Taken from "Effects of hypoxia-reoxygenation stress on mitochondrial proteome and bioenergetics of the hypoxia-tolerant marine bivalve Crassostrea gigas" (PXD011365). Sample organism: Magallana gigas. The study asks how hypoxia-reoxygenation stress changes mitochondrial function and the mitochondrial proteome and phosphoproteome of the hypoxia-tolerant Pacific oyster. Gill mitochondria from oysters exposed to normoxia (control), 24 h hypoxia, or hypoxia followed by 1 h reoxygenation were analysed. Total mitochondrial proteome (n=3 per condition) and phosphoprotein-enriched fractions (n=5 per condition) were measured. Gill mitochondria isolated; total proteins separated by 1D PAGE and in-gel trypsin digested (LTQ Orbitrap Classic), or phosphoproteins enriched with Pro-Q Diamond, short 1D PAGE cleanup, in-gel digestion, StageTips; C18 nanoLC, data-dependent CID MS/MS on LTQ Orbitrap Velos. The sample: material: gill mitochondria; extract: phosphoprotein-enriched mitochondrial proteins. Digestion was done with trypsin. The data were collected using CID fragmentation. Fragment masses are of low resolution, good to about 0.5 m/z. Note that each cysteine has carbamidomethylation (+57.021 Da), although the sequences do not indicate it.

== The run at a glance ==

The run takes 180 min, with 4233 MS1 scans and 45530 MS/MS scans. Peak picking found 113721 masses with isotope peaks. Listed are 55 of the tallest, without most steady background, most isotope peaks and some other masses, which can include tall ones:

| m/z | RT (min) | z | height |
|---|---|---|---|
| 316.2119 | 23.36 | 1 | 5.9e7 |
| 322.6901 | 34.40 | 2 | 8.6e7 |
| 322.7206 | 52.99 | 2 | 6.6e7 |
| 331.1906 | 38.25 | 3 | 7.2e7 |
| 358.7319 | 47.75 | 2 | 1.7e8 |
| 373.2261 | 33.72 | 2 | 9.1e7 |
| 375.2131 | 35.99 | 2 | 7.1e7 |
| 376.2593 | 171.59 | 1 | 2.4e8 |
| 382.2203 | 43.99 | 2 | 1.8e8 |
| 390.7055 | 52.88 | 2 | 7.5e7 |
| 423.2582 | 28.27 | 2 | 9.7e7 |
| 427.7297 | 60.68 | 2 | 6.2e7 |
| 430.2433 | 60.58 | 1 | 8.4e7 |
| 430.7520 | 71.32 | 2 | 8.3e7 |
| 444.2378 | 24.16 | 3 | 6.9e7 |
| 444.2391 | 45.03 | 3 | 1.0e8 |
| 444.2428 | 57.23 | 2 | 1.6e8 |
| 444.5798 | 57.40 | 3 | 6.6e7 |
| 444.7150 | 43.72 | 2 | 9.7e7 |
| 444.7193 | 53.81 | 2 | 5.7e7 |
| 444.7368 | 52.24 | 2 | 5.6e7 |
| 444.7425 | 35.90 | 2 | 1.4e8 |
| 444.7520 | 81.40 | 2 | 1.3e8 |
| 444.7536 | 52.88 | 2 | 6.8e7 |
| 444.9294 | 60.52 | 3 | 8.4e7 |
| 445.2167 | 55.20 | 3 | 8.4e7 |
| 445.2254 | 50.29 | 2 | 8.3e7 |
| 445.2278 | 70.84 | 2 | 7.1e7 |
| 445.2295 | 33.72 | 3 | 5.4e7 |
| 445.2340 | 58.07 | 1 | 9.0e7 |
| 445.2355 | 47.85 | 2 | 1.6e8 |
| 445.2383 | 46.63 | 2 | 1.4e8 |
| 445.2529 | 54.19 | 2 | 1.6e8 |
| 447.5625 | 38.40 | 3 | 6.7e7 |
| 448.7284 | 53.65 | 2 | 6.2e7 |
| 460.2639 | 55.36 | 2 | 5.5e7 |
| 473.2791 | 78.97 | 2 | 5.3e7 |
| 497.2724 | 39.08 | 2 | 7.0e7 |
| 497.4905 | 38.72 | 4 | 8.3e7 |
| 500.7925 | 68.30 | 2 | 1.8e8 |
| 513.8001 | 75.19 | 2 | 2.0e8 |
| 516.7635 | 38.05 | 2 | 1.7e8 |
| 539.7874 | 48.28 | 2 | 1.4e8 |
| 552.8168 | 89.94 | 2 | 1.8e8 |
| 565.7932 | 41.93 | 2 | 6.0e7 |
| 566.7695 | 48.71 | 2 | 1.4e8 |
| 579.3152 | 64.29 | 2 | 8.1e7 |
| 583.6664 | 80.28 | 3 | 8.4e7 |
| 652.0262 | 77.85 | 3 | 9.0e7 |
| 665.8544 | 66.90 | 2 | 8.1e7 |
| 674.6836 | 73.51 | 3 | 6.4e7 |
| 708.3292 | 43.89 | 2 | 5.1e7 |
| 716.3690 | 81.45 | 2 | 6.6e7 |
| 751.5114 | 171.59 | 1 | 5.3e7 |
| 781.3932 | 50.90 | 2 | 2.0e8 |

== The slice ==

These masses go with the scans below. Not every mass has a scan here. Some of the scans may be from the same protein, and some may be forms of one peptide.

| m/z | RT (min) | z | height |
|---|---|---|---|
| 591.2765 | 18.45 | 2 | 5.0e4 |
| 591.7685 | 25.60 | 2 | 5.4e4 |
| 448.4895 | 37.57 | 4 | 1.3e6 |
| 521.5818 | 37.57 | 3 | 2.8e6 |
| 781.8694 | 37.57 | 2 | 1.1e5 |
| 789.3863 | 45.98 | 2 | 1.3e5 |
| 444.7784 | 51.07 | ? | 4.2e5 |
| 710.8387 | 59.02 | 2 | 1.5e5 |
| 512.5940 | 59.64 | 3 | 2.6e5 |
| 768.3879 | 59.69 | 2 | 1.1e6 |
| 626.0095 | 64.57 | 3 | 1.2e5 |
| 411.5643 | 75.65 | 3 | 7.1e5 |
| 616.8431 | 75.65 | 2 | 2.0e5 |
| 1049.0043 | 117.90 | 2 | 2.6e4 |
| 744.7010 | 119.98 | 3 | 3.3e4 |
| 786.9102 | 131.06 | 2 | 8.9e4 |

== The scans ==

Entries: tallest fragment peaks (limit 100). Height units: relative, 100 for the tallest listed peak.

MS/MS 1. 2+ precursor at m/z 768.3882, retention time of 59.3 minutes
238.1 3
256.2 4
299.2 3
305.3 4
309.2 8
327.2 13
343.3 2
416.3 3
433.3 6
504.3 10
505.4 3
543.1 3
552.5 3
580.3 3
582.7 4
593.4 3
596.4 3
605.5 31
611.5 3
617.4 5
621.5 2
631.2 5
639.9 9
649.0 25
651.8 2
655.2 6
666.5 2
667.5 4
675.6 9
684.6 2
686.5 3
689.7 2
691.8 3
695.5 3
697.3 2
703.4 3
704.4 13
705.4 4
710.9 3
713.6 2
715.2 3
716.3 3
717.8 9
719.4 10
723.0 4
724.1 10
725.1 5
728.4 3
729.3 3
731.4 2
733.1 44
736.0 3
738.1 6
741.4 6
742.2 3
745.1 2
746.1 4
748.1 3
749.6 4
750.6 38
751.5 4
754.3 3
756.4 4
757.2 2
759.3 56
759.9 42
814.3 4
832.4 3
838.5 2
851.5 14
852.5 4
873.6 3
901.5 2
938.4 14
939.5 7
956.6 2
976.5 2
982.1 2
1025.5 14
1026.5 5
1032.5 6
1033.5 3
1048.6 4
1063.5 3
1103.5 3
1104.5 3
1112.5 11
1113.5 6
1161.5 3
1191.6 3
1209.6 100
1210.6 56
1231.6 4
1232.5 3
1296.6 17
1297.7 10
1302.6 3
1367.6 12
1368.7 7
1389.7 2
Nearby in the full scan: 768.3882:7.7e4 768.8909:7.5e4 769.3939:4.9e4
Likeliest peptide: APASPSSSFSLAQASK (99%)
From: Citrate transport protein (A0A8W8JUG6, Magallana gigas)
Fragment ions: 305.3 (y3) | 433.3 (y4) | 504.3 (y5) | 617.4 (y6) | 704.4 (y7) | 851.5 (y8) | 938.4 (y9) | 1025.5 (y10) | 1112.5 (y11) | 1209.6 (y12) | 605.5 (y12^2+) | 1296.6 (y13) | 649.0 (y13^2+) | 1367.6 (y14) | 733.1 (y15^2+) | 327.2 (b4) | 832.4 (b9) | 1032.5 (b11) | 1103.5 (b12) | 1231.6 (b13) | 1302.6 (b14) | 1389.7 (b15) | 416.3 (y4-17) | 1191.6 (y12-18) | 639.9 (y13-18^2+) | 675.6 (y14-18^2+) | 724.1 (y15-18^2+) | 309.2 (b4-18) | 580.3 (b7-18) | 814.3 (b9-18) | 901.5 (b10-18) | 299.2 (a4) | 759.3 (prec-18^2+) | 505.4 (y5 13C) | 705.4 (y7 13C) | 852.5 (y8 13C) | 939.5 (y9 13C) | 1026.5 (y10 13C) | 1033.5 (b11 13C) | 1113.5 (y11 13C) | 1210.6 (y12 13C) | 1232.5 (b13 13C) | 1297.7 (y13 13C) | 1368.7 (y14 13C)

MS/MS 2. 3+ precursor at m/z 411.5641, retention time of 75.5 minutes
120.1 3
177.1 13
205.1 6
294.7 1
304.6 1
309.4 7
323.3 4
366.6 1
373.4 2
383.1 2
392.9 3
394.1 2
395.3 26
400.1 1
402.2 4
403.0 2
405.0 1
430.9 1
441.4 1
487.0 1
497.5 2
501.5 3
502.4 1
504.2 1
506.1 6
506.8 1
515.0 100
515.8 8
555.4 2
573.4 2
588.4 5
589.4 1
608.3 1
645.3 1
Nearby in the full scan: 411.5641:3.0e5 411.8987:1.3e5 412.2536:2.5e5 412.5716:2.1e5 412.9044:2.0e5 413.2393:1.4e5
Likeliest peptide: GFFHGVSQIIK (99%)
From: Citrate transport protein (A0A8W8JUG6, Magallana gigas)
Fragment ions: 501.5 (y4) | 515.0 (y9^2+) | 392.9 (y10^3+) | 205.1 (b2) | 323.3 (b6^2+) | 506.1 (y9-18^2+) | 177.1 (a2) | 120.1 (immonium F) | 502.4 (y4 13C)

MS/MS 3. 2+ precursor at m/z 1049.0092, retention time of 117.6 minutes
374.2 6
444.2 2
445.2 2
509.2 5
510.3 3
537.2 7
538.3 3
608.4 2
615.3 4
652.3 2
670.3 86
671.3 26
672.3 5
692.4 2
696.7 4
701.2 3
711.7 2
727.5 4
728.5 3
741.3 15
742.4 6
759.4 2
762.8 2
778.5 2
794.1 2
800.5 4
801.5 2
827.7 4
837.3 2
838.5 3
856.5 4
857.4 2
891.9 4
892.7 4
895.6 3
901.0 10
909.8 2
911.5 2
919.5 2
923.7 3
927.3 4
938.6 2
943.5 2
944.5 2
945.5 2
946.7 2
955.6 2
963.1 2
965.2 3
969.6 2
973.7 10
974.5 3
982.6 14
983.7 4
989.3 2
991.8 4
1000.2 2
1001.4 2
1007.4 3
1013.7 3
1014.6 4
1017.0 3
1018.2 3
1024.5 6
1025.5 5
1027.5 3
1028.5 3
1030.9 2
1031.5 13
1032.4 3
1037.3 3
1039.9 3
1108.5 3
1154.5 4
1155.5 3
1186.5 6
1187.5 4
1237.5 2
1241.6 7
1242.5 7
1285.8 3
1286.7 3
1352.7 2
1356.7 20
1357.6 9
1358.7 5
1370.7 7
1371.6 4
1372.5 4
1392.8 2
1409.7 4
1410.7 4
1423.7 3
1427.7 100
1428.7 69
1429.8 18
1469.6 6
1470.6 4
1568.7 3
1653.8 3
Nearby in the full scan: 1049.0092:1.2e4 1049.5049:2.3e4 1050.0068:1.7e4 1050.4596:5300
Likeliest peptide: LQTGEVVESVKDAAPEFYD (99%)
From: PID domain-containing protein (A0A8W8K5I0, Magallana gigas)
Fragment ions: 444.2 (y3) | 670.3 (y5) | 741.3 (y6) | 927.3 (y8) | 1154.5 (y10) | 1241.6 (y11) | 1370.7 (y12) | 1469.6 (y13) | 1568.7 (y14) | 727.5 (b7) | 856.5 (b8) | 943.5 (b9) | 1285.8 (b12) | 1356.7 (b13) | 1427.7 (b14) | 1653.8 (b16) | 901.0 (b17^2+) | 982.6 (b18^2+) | 652.3 (y5-18) | 1352.7 (y12-18) | 838.5 (b8-18) | 1024.5 (b10-18) | 1409.7 (b14-18) | 1410.7 (b14-17) | 973.7 (b18-18^2+) | 1014.6 (a10) | 671.3 (y5 13C) | 742.4 (y6 13C) | 857.4 (b8 13C) | 1155.5 (y10 13C) | 1286.7 (b12 13C) | 1357.6 (b13 13C) | 1371.6 (y12 13C) | 1428.7 (b14 13C) | 1470.6 (y13 13C)

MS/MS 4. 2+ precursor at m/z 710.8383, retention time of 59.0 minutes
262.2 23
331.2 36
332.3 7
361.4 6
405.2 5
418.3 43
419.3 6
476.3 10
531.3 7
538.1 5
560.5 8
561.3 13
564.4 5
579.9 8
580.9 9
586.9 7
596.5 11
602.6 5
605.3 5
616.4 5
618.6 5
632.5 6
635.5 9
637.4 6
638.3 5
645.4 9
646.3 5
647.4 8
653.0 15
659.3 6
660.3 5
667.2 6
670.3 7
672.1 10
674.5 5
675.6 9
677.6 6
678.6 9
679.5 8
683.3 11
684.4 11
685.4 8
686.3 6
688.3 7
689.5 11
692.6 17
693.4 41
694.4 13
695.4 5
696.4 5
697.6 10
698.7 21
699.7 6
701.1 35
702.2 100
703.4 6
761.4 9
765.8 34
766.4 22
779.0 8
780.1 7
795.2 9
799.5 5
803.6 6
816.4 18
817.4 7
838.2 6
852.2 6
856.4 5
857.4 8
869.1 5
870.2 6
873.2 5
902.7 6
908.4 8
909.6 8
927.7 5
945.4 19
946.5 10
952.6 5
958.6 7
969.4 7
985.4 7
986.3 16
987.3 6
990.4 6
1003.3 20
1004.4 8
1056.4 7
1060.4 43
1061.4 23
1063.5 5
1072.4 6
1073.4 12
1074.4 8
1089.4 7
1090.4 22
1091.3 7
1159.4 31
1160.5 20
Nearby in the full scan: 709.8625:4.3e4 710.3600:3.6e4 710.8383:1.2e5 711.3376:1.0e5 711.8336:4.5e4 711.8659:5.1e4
Likeliest peptide: FNVDENGNLSPSK (99%)
From: Citrate transport protein (A0A8W8JUG6, Magallana gigas)
Fragment ions: 331.2 (y3) | 418.3 (y4) | 531.3 (y5) | 645.4 (y6) | 816.4 (y8) | 945.4 (y9) | 1060.4 (y10) | 1159.4 (y11) | 262.2 (b2) | 476.3 (b4) | 605.3 (b5) | 1003.3 (b9) | 1090.4 (b10) | 985.4 (b9-18) | 986.3 (b9-17) | 1072.4 (b10-18) | 1073.4 (b10-17) | 419.3 (y4 13C) | 817.4 (y8 13C) | 946.5 (y9 13C) | 987.3 (b9-17 13C) | 1004.4 (b9 13C) | 1061.4 (y10 13C) | 1074.4 (b10-17 13C) | 1091.3 (b10 13C) | 1160.5 (y11 13C)

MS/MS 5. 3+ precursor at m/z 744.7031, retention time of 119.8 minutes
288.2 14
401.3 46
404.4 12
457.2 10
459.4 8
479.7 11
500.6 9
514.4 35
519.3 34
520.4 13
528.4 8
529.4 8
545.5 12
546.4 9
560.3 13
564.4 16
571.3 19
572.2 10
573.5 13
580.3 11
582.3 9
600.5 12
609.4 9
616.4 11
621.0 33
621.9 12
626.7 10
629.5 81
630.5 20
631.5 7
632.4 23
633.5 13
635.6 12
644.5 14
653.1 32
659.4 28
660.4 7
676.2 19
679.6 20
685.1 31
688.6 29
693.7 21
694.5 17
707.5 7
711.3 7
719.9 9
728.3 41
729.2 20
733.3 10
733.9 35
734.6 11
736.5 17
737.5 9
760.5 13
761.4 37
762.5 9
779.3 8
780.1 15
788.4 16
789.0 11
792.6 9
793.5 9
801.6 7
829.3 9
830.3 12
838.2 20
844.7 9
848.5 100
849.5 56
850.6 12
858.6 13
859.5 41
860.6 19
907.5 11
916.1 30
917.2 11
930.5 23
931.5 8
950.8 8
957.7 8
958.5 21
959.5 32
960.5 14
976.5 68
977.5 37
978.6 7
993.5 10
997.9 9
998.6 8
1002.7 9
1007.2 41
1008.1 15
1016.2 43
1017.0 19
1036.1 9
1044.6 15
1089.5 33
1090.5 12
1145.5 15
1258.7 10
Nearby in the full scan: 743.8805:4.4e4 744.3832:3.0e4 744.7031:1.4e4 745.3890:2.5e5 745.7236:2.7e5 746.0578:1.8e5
Likeliest peptide: no confident match

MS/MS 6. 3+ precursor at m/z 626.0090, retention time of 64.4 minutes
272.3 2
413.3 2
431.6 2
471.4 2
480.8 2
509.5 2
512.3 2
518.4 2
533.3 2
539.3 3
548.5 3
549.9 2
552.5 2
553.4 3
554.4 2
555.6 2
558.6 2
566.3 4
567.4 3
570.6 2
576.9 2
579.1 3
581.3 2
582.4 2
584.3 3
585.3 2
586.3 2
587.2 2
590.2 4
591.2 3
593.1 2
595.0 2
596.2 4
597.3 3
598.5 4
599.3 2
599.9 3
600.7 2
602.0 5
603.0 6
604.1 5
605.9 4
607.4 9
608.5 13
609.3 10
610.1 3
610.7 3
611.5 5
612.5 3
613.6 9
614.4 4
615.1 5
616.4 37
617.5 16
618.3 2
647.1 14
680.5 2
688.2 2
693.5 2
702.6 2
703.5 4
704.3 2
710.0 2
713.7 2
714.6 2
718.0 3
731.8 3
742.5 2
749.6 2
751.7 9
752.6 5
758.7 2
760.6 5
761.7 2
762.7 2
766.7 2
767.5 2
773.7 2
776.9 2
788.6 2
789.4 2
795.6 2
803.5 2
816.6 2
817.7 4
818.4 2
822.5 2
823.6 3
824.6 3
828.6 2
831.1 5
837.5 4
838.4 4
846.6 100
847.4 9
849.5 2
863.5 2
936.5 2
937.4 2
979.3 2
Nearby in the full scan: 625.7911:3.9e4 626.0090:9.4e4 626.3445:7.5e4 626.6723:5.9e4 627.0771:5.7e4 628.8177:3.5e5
Likeliest peptide: ALGDNISTSGPPSLPPKPK (99%)
From: SLIT-ROBO Rho GTPase-activating protein 1 (CGI_10021472, K1Q0J3, Magallana gigas)
Fragment ions: 846.6 (y17^2+) | 584.3 (b6) | 751.7 (y15-18^2+) | 647.1 (y13^2+ or b14-18^2+)

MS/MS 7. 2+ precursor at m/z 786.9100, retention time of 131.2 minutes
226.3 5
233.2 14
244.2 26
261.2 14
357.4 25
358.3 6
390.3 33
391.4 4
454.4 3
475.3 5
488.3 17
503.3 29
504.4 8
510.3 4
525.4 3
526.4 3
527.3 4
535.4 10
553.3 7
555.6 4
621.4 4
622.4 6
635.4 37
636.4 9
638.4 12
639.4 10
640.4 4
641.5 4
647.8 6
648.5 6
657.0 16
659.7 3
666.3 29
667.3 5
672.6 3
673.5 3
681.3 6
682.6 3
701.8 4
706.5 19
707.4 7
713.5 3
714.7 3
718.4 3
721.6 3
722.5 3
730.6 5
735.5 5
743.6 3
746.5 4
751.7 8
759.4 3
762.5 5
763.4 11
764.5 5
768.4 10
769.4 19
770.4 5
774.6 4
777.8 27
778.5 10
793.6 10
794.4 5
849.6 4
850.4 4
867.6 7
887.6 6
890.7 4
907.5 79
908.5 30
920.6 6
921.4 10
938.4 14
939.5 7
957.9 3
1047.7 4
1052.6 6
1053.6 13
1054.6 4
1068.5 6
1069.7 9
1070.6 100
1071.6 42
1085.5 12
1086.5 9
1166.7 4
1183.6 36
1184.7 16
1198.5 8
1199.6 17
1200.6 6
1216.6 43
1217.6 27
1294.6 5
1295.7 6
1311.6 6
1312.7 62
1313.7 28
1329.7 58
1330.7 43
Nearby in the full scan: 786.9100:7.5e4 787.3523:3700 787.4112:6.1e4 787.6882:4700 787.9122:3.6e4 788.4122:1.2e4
Likeliest peptide: FIELYNSAFMLPK (99%)
From: SLIT-ROBO Rho GTPase-activating protein 1 (CGI_10021472, K1Q0J3, Magallana gigas)
Fragment ions: 244.2 (y2) | 357.4 (y3) | 488.3 (y4) | 635.4 (y5) | 706.5 (y6) | 793.6 (y7) | 907.5 (y8) | 1070.6 (y9) | 1183.6 (y10) | 1312.7 (y11) | 657.0 (y11^2+) | 713.5 (y12^2+) | 261.2 (b2) | 390.3 (b3) | 503.3 (b4) | 666.3 (b5) | 867.6 (b7) | 938.4 (b8) | 1085.5 (b9) | 1216.6 (b10) | 1329.7 (b11) | 226.3 (y2-18) | 1052.6 (y9-18) | 1053.6 (y9-17) | 1166.7 (y10-17) | 1295.7 (y11-17) | 763.4 (b6-17) | 920.6 (b8-18) | 921.4 (b8-17) | 1068.5 (b9-17) | 1198.5 (b10-18) | 1199.6 (b10-17) | 1311.6 (b11-18) | 233.2 (a2) | 475.3 (a4) | 638.4 (a5) | 777.8 (prec-18^2+) | 358.3 (y3 13C) | 391.4 (b3 13C) | 504.4 (b4 13C) | 636.4 (y5 13C) | 667.3 (b5 13C) | 707.4 (y6 13C) | 764.5 (b6-17 13C) | 794.4 (y7 13C) | 908.5 (y8 13C) | 939.5 (b8 13C) | 1054.6 (y9-17 13C) | 1071.6 (y9 13C) | 1086.5 (b9 13C) | 1184.7 (y10 13C) | 1200.6 (b10-17 13C) | 1217.6 (b10 13C) | 1313.7 (y11 13C) | 1330.7 (b11 13C)

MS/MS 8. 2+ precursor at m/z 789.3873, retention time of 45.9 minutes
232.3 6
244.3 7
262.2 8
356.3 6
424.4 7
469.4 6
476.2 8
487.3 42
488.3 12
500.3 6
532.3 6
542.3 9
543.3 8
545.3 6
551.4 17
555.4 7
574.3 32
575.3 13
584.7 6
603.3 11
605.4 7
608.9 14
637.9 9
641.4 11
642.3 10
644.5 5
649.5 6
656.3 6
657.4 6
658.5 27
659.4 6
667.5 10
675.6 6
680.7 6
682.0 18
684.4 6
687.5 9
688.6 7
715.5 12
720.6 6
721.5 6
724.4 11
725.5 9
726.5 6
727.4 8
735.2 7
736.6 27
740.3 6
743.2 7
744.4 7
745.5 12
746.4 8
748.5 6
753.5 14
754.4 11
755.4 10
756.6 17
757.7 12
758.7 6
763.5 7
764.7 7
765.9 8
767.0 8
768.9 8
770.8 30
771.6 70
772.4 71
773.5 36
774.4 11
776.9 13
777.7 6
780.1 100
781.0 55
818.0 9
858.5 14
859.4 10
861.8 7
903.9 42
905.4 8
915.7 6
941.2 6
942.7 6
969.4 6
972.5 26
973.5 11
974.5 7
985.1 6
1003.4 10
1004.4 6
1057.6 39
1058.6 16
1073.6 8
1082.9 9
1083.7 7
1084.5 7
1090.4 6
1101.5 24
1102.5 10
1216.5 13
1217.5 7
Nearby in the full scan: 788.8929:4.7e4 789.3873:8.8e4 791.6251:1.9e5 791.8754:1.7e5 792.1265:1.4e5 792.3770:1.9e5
Likeliest peptide: FNVDENGNLSPSKR selected as M+1 (98%)
From: Citrate transport protein (A0A8W8JUG6, Magallana gigas)
Fragment ions: 487.3 (y4) | 574.3 (y5) | 687.5 (y6) | 858.5 (y8) | 972.5 (y9) | 1101.5 (y10) | 551.4 (y10^2+) | 1216.5 (y11) | 608.9 (y11^2+) | 658.5 (y12^2+) | 715.5 (y13^2+) | 262.2 (b2) | 476.2 (b4) | 605.4 (b5) | 1003.4 (b9) | 1090.4 (b10) | 780.1 (prec-18^2+) | 488.3 (y4 13C) | 575.3 (y5 13C) | 859.4 (y8 13C) | 973.5 (y9 13C) | 1004.4 (b9 13C) | 1102.5 (y10 13C) | 1217.5 (y11 13C)

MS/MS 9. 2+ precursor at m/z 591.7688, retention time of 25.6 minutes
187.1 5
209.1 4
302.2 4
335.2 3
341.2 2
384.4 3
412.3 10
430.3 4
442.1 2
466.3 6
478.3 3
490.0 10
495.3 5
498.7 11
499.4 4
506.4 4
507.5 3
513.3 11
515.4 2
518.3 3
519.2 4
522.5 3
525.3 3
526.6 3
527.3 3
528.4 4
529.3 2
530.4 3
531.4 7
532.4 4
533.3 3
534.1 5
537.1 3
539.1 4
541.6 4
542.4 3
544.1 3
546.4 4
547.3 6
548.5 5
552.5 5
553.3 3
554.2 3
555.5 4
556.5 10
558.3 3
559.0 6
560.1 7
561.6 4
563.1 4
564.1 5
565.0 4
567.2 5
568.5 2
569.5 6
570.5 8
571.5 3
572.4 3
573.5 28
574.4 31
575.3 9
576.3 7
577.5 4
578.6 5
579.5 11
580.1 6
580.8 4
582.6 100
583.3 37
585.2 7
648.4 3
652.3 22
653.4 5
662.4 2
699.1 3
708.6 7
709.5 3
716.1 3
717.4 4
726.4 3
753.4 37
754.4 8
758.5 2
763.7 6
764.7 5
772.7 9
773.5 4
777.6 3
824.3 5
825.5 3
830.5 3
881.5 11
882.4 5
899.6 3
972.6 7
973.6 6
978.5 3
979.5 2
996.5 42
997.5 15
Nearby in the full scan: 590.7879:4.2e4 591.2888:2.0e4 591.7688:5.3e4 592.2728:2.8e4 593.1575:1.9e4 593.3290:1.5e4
Likeliest peptide: SVN[+0.9840]GATGEMTSK (98%)
From: PID domain-containing protein (A0A8W8K5I0, Magallana gigas)
Fragment ions: 335.2 (y3) | 466.3 (y4) | 652.3 (y6) | 753.4 (y7) | 881.5 (y9) | 996.5 (y10) | 498.7 (y10^2+) | 187.1 (b2) | 302.2 (b3) | 430.3 (b5) | 717.4 (b8) | 978.5 (y10-18) | 490.0 (y10-18^2+) | 341.2 (b4-18) | 412.3 (b5-18) | 513.3 (b6-18) | 582.6 (prec-18^2+) | 653.4 (y6 13C) | 754.4 (y7 13C) | 882.4 (y9 13C) | 997.5 (y10 13C)

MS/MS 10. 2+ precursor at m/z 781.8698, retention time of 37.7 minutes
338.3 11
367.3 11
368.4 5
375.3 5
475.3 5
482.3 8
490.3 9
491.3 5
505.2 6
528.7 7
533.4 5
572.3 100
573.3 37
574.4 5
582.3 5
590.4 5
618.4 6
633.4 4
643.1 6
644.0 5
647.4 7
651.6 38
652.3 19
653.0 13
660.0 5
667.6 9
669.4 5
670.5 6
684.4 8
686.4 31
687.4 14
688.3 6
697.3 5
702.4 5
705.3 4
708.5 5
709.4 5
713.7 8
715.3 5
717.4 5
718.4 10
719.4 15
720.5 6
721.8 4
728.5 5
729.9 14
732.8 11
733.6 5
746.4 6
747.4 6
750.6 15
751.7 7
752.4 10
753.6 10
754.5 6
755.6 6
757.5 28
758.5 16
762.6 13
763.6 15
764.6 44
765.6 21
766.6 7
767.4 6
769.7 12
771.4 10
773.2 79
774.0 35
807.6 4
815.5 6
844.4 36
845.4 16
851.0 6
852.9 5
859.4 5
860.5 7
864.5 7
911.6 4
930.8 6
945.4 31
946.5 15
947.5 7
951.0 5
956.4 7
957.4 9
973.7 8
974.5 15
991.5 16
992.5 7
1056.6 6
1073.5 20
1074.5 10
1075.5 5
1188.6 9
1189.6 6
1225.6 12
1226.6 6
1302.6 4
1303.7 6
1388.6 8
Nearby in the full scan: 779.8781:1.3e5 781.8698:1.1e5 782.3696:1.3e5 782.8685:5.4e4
Likeliest peptide: FINDQTSANPHYR (99%)
From: Citrate transport protein (A0A8W8JUG6, Magallana gigas)
Fragment ions: 338.3 (y2) | 475.3 (y3) | 572.3 (y4) | 686.4 (y5) | 757.5 (y6) | 844.4 (y7) | 945.4 (y8) | 1073.5 (y9) | 1188.6 (y10) | 1302.6 (y11) | 651.6 (y11^2+) | 708.5 (y12^2+) | 375.3 (b3) | 490.3 (b4) | 618.4 (b5) | 719.4 (b6) | 991.5 (b9) | 1225.6 (b11) | 1388.6 (b12) | 669.4 (y5-17) | 702.4 (b6-17) | 859.4 (b8-18) | 860.5 (b8-17) | 974.5 (b9-17) | 590.4 (a5) | 773.2 (prec-18^2+) | 573.3 (y4 13C) | 687.4 (y5 13C) | 720.5 (b6 13C) | 758.5 (y6 13C) | 845.4 (y7 13C) | 946.5 (y8 13C) | 992.5 (b9 13C) | 1074.5 (y9 13C) | 1189.6 (y10 13C) | 1226.6 (b11 13C)

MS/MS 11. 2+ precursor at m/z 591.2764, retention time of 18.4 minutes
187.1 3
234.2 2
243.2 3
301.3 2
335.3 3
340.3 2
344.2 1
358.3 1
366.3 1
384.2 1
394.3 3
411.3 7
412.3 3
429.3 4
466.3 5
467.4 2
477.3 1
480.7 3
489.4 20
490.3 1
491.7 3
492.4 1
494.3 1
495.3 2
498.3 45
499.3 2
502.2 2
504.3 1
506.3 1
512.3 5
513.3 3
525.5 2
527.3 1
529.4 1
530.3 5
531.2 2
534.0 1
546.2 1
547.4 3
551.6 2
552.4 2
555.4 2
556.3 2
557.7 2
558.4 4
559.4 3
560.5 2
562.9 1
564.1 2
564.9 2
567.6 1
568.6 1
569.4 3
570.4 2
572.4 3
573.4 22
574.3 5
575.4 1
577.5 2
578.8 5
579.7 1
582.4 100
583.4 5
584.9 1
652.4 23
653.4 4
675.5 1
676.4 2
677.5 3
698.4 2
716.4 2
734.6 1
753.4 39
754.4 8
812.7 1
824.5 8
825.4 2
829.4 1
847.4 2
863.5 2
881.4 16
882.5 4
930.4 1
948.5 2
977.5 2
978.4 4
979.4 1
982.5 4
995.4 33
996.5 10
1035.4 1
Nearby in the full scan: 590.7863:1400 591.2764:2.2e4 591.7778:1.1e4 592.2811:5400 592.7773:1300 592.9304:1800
Against scan 9, the neutral mass is about 0.98 Da lighter. The peaks in common include scan 9's b2, y3, y4, y6, y7, y9 and y10^2+.
Likeliest peptide: SVNGATGEMTSK (99%)
From: PID domain-containing protein (A0A8W8K5I0, Magallana gigas)
Fragment ions: 234.2 (y2) | 335.3 (y3) | 466.3 (y4) | 652.4 (y6) | 753.4 (y7) | 824.5 (y8) | 881.4 (y9) | 995.4 (y10) | 498.3 (y10^2+) | 187.1 (b2) | 301.3 (b3) | 429.3 (b5) | 530.3 (b6) | 847.4 (b9) | 977.5 (y10-18) | 978.4 (y10-17) | 489.4 (y10-18^2+) | 340.3 (b4-18) | 411.3 (b5-18) | 512.3 (b6-18) | 569.4 (b7-18) | 582.4 (prec-18^2+) | 467.4 (y4 13C) | 531.2 (b6 13C) | 653.4 (y6 13C) | 754.4 (y7 13C) | 825.4 (y8 13C) | 882.5 (y9 13C) | 979.4 (y10-17 13C) | 996.5 (y10 13C)

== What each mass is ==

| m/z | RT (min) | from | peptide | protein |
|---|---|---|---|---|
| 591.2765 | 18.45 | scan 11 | SVNGATGEMTSK | PID domain-containing protein (A0A8W8K5I0) |
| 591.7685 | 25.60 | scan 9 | SVN[+0.9840]GATGEMTSK | PID domain-containing protein (A0A8W8K5I0) |
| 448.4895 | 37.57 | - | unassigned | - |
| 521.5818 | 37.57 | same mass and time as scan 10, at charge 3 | FINDQTSANPHYR | Citrate transport protein (A0A8W8JUG6) |
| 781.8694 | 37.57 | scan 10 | FINDQTSANPHYR | Citrate transport protein (A0A8W8JUG6) |
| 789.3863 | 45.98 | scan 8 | FNVDENGNLSPSKR selected as M+1 | Citrate transport protein (A0A8W8JUG6) |
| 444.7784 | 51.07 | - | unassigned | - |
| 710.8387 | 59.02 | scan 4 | FNVDENGNLSPSK | Citrate transport protein (A0A8W8JUG6) |
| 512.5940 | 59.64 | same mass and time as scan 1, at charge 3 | APASPSSSFSLAQASK | Citrate transport protein (A0A8W8JUG6) |
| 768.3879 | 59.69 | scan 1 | APASPSSSFSLAQASK | Citrate transport protein (A0A8W8JUG6) |
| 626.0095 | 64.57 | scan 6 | ALGDNISTSGPPSLPPKPK | SLIT-ROBO Rho GTPase-activating protein 1 (K1Q0J3) |
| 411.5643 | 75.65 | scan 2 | GFFHGVSQIIK | Citrate transport protein (A0A8W8JUG6) |
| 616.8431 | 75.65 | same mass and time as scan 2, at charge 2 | GFFHGVSQIIK | Citrate transport protein (A0A8W8JUG6) |
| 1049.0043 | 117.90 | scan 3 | LQTGEVVESVKDAAPEFYD | PID domain-containing protein (A0A8W8K5I0) |
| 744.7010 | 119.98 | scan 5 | unassigned | - |
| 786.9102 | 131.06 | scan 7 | FIELYNSAFMLPK | SLIT-ROBO Rho GTPase-activating protein 1 (K1Q0J3) |

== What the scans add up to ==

- Scans 1, 2, 4, 8 and 10: 5 peptides of Citrate transport protein (A0A8W8JUG6, Magallana gigas). These scans cover residues 19-34, 119-132 and 158-181 of its 318 residues.
- Scans 3, 9 and 11: 2 peptides of PID domain-containing protein (A0A8W8K5I0, Magallana gigas). These scans cover residues 144-155 and 278-296 of its 669 residues.
- Scans 6 and 7: 2 peptides of SLIT-ROBO Rho GTPase-activating protein 1 (CGI_10021472, K1Q0J3, Magallana gigas). These scans cover residues 353-365 and 491-509 of its 1154 residues.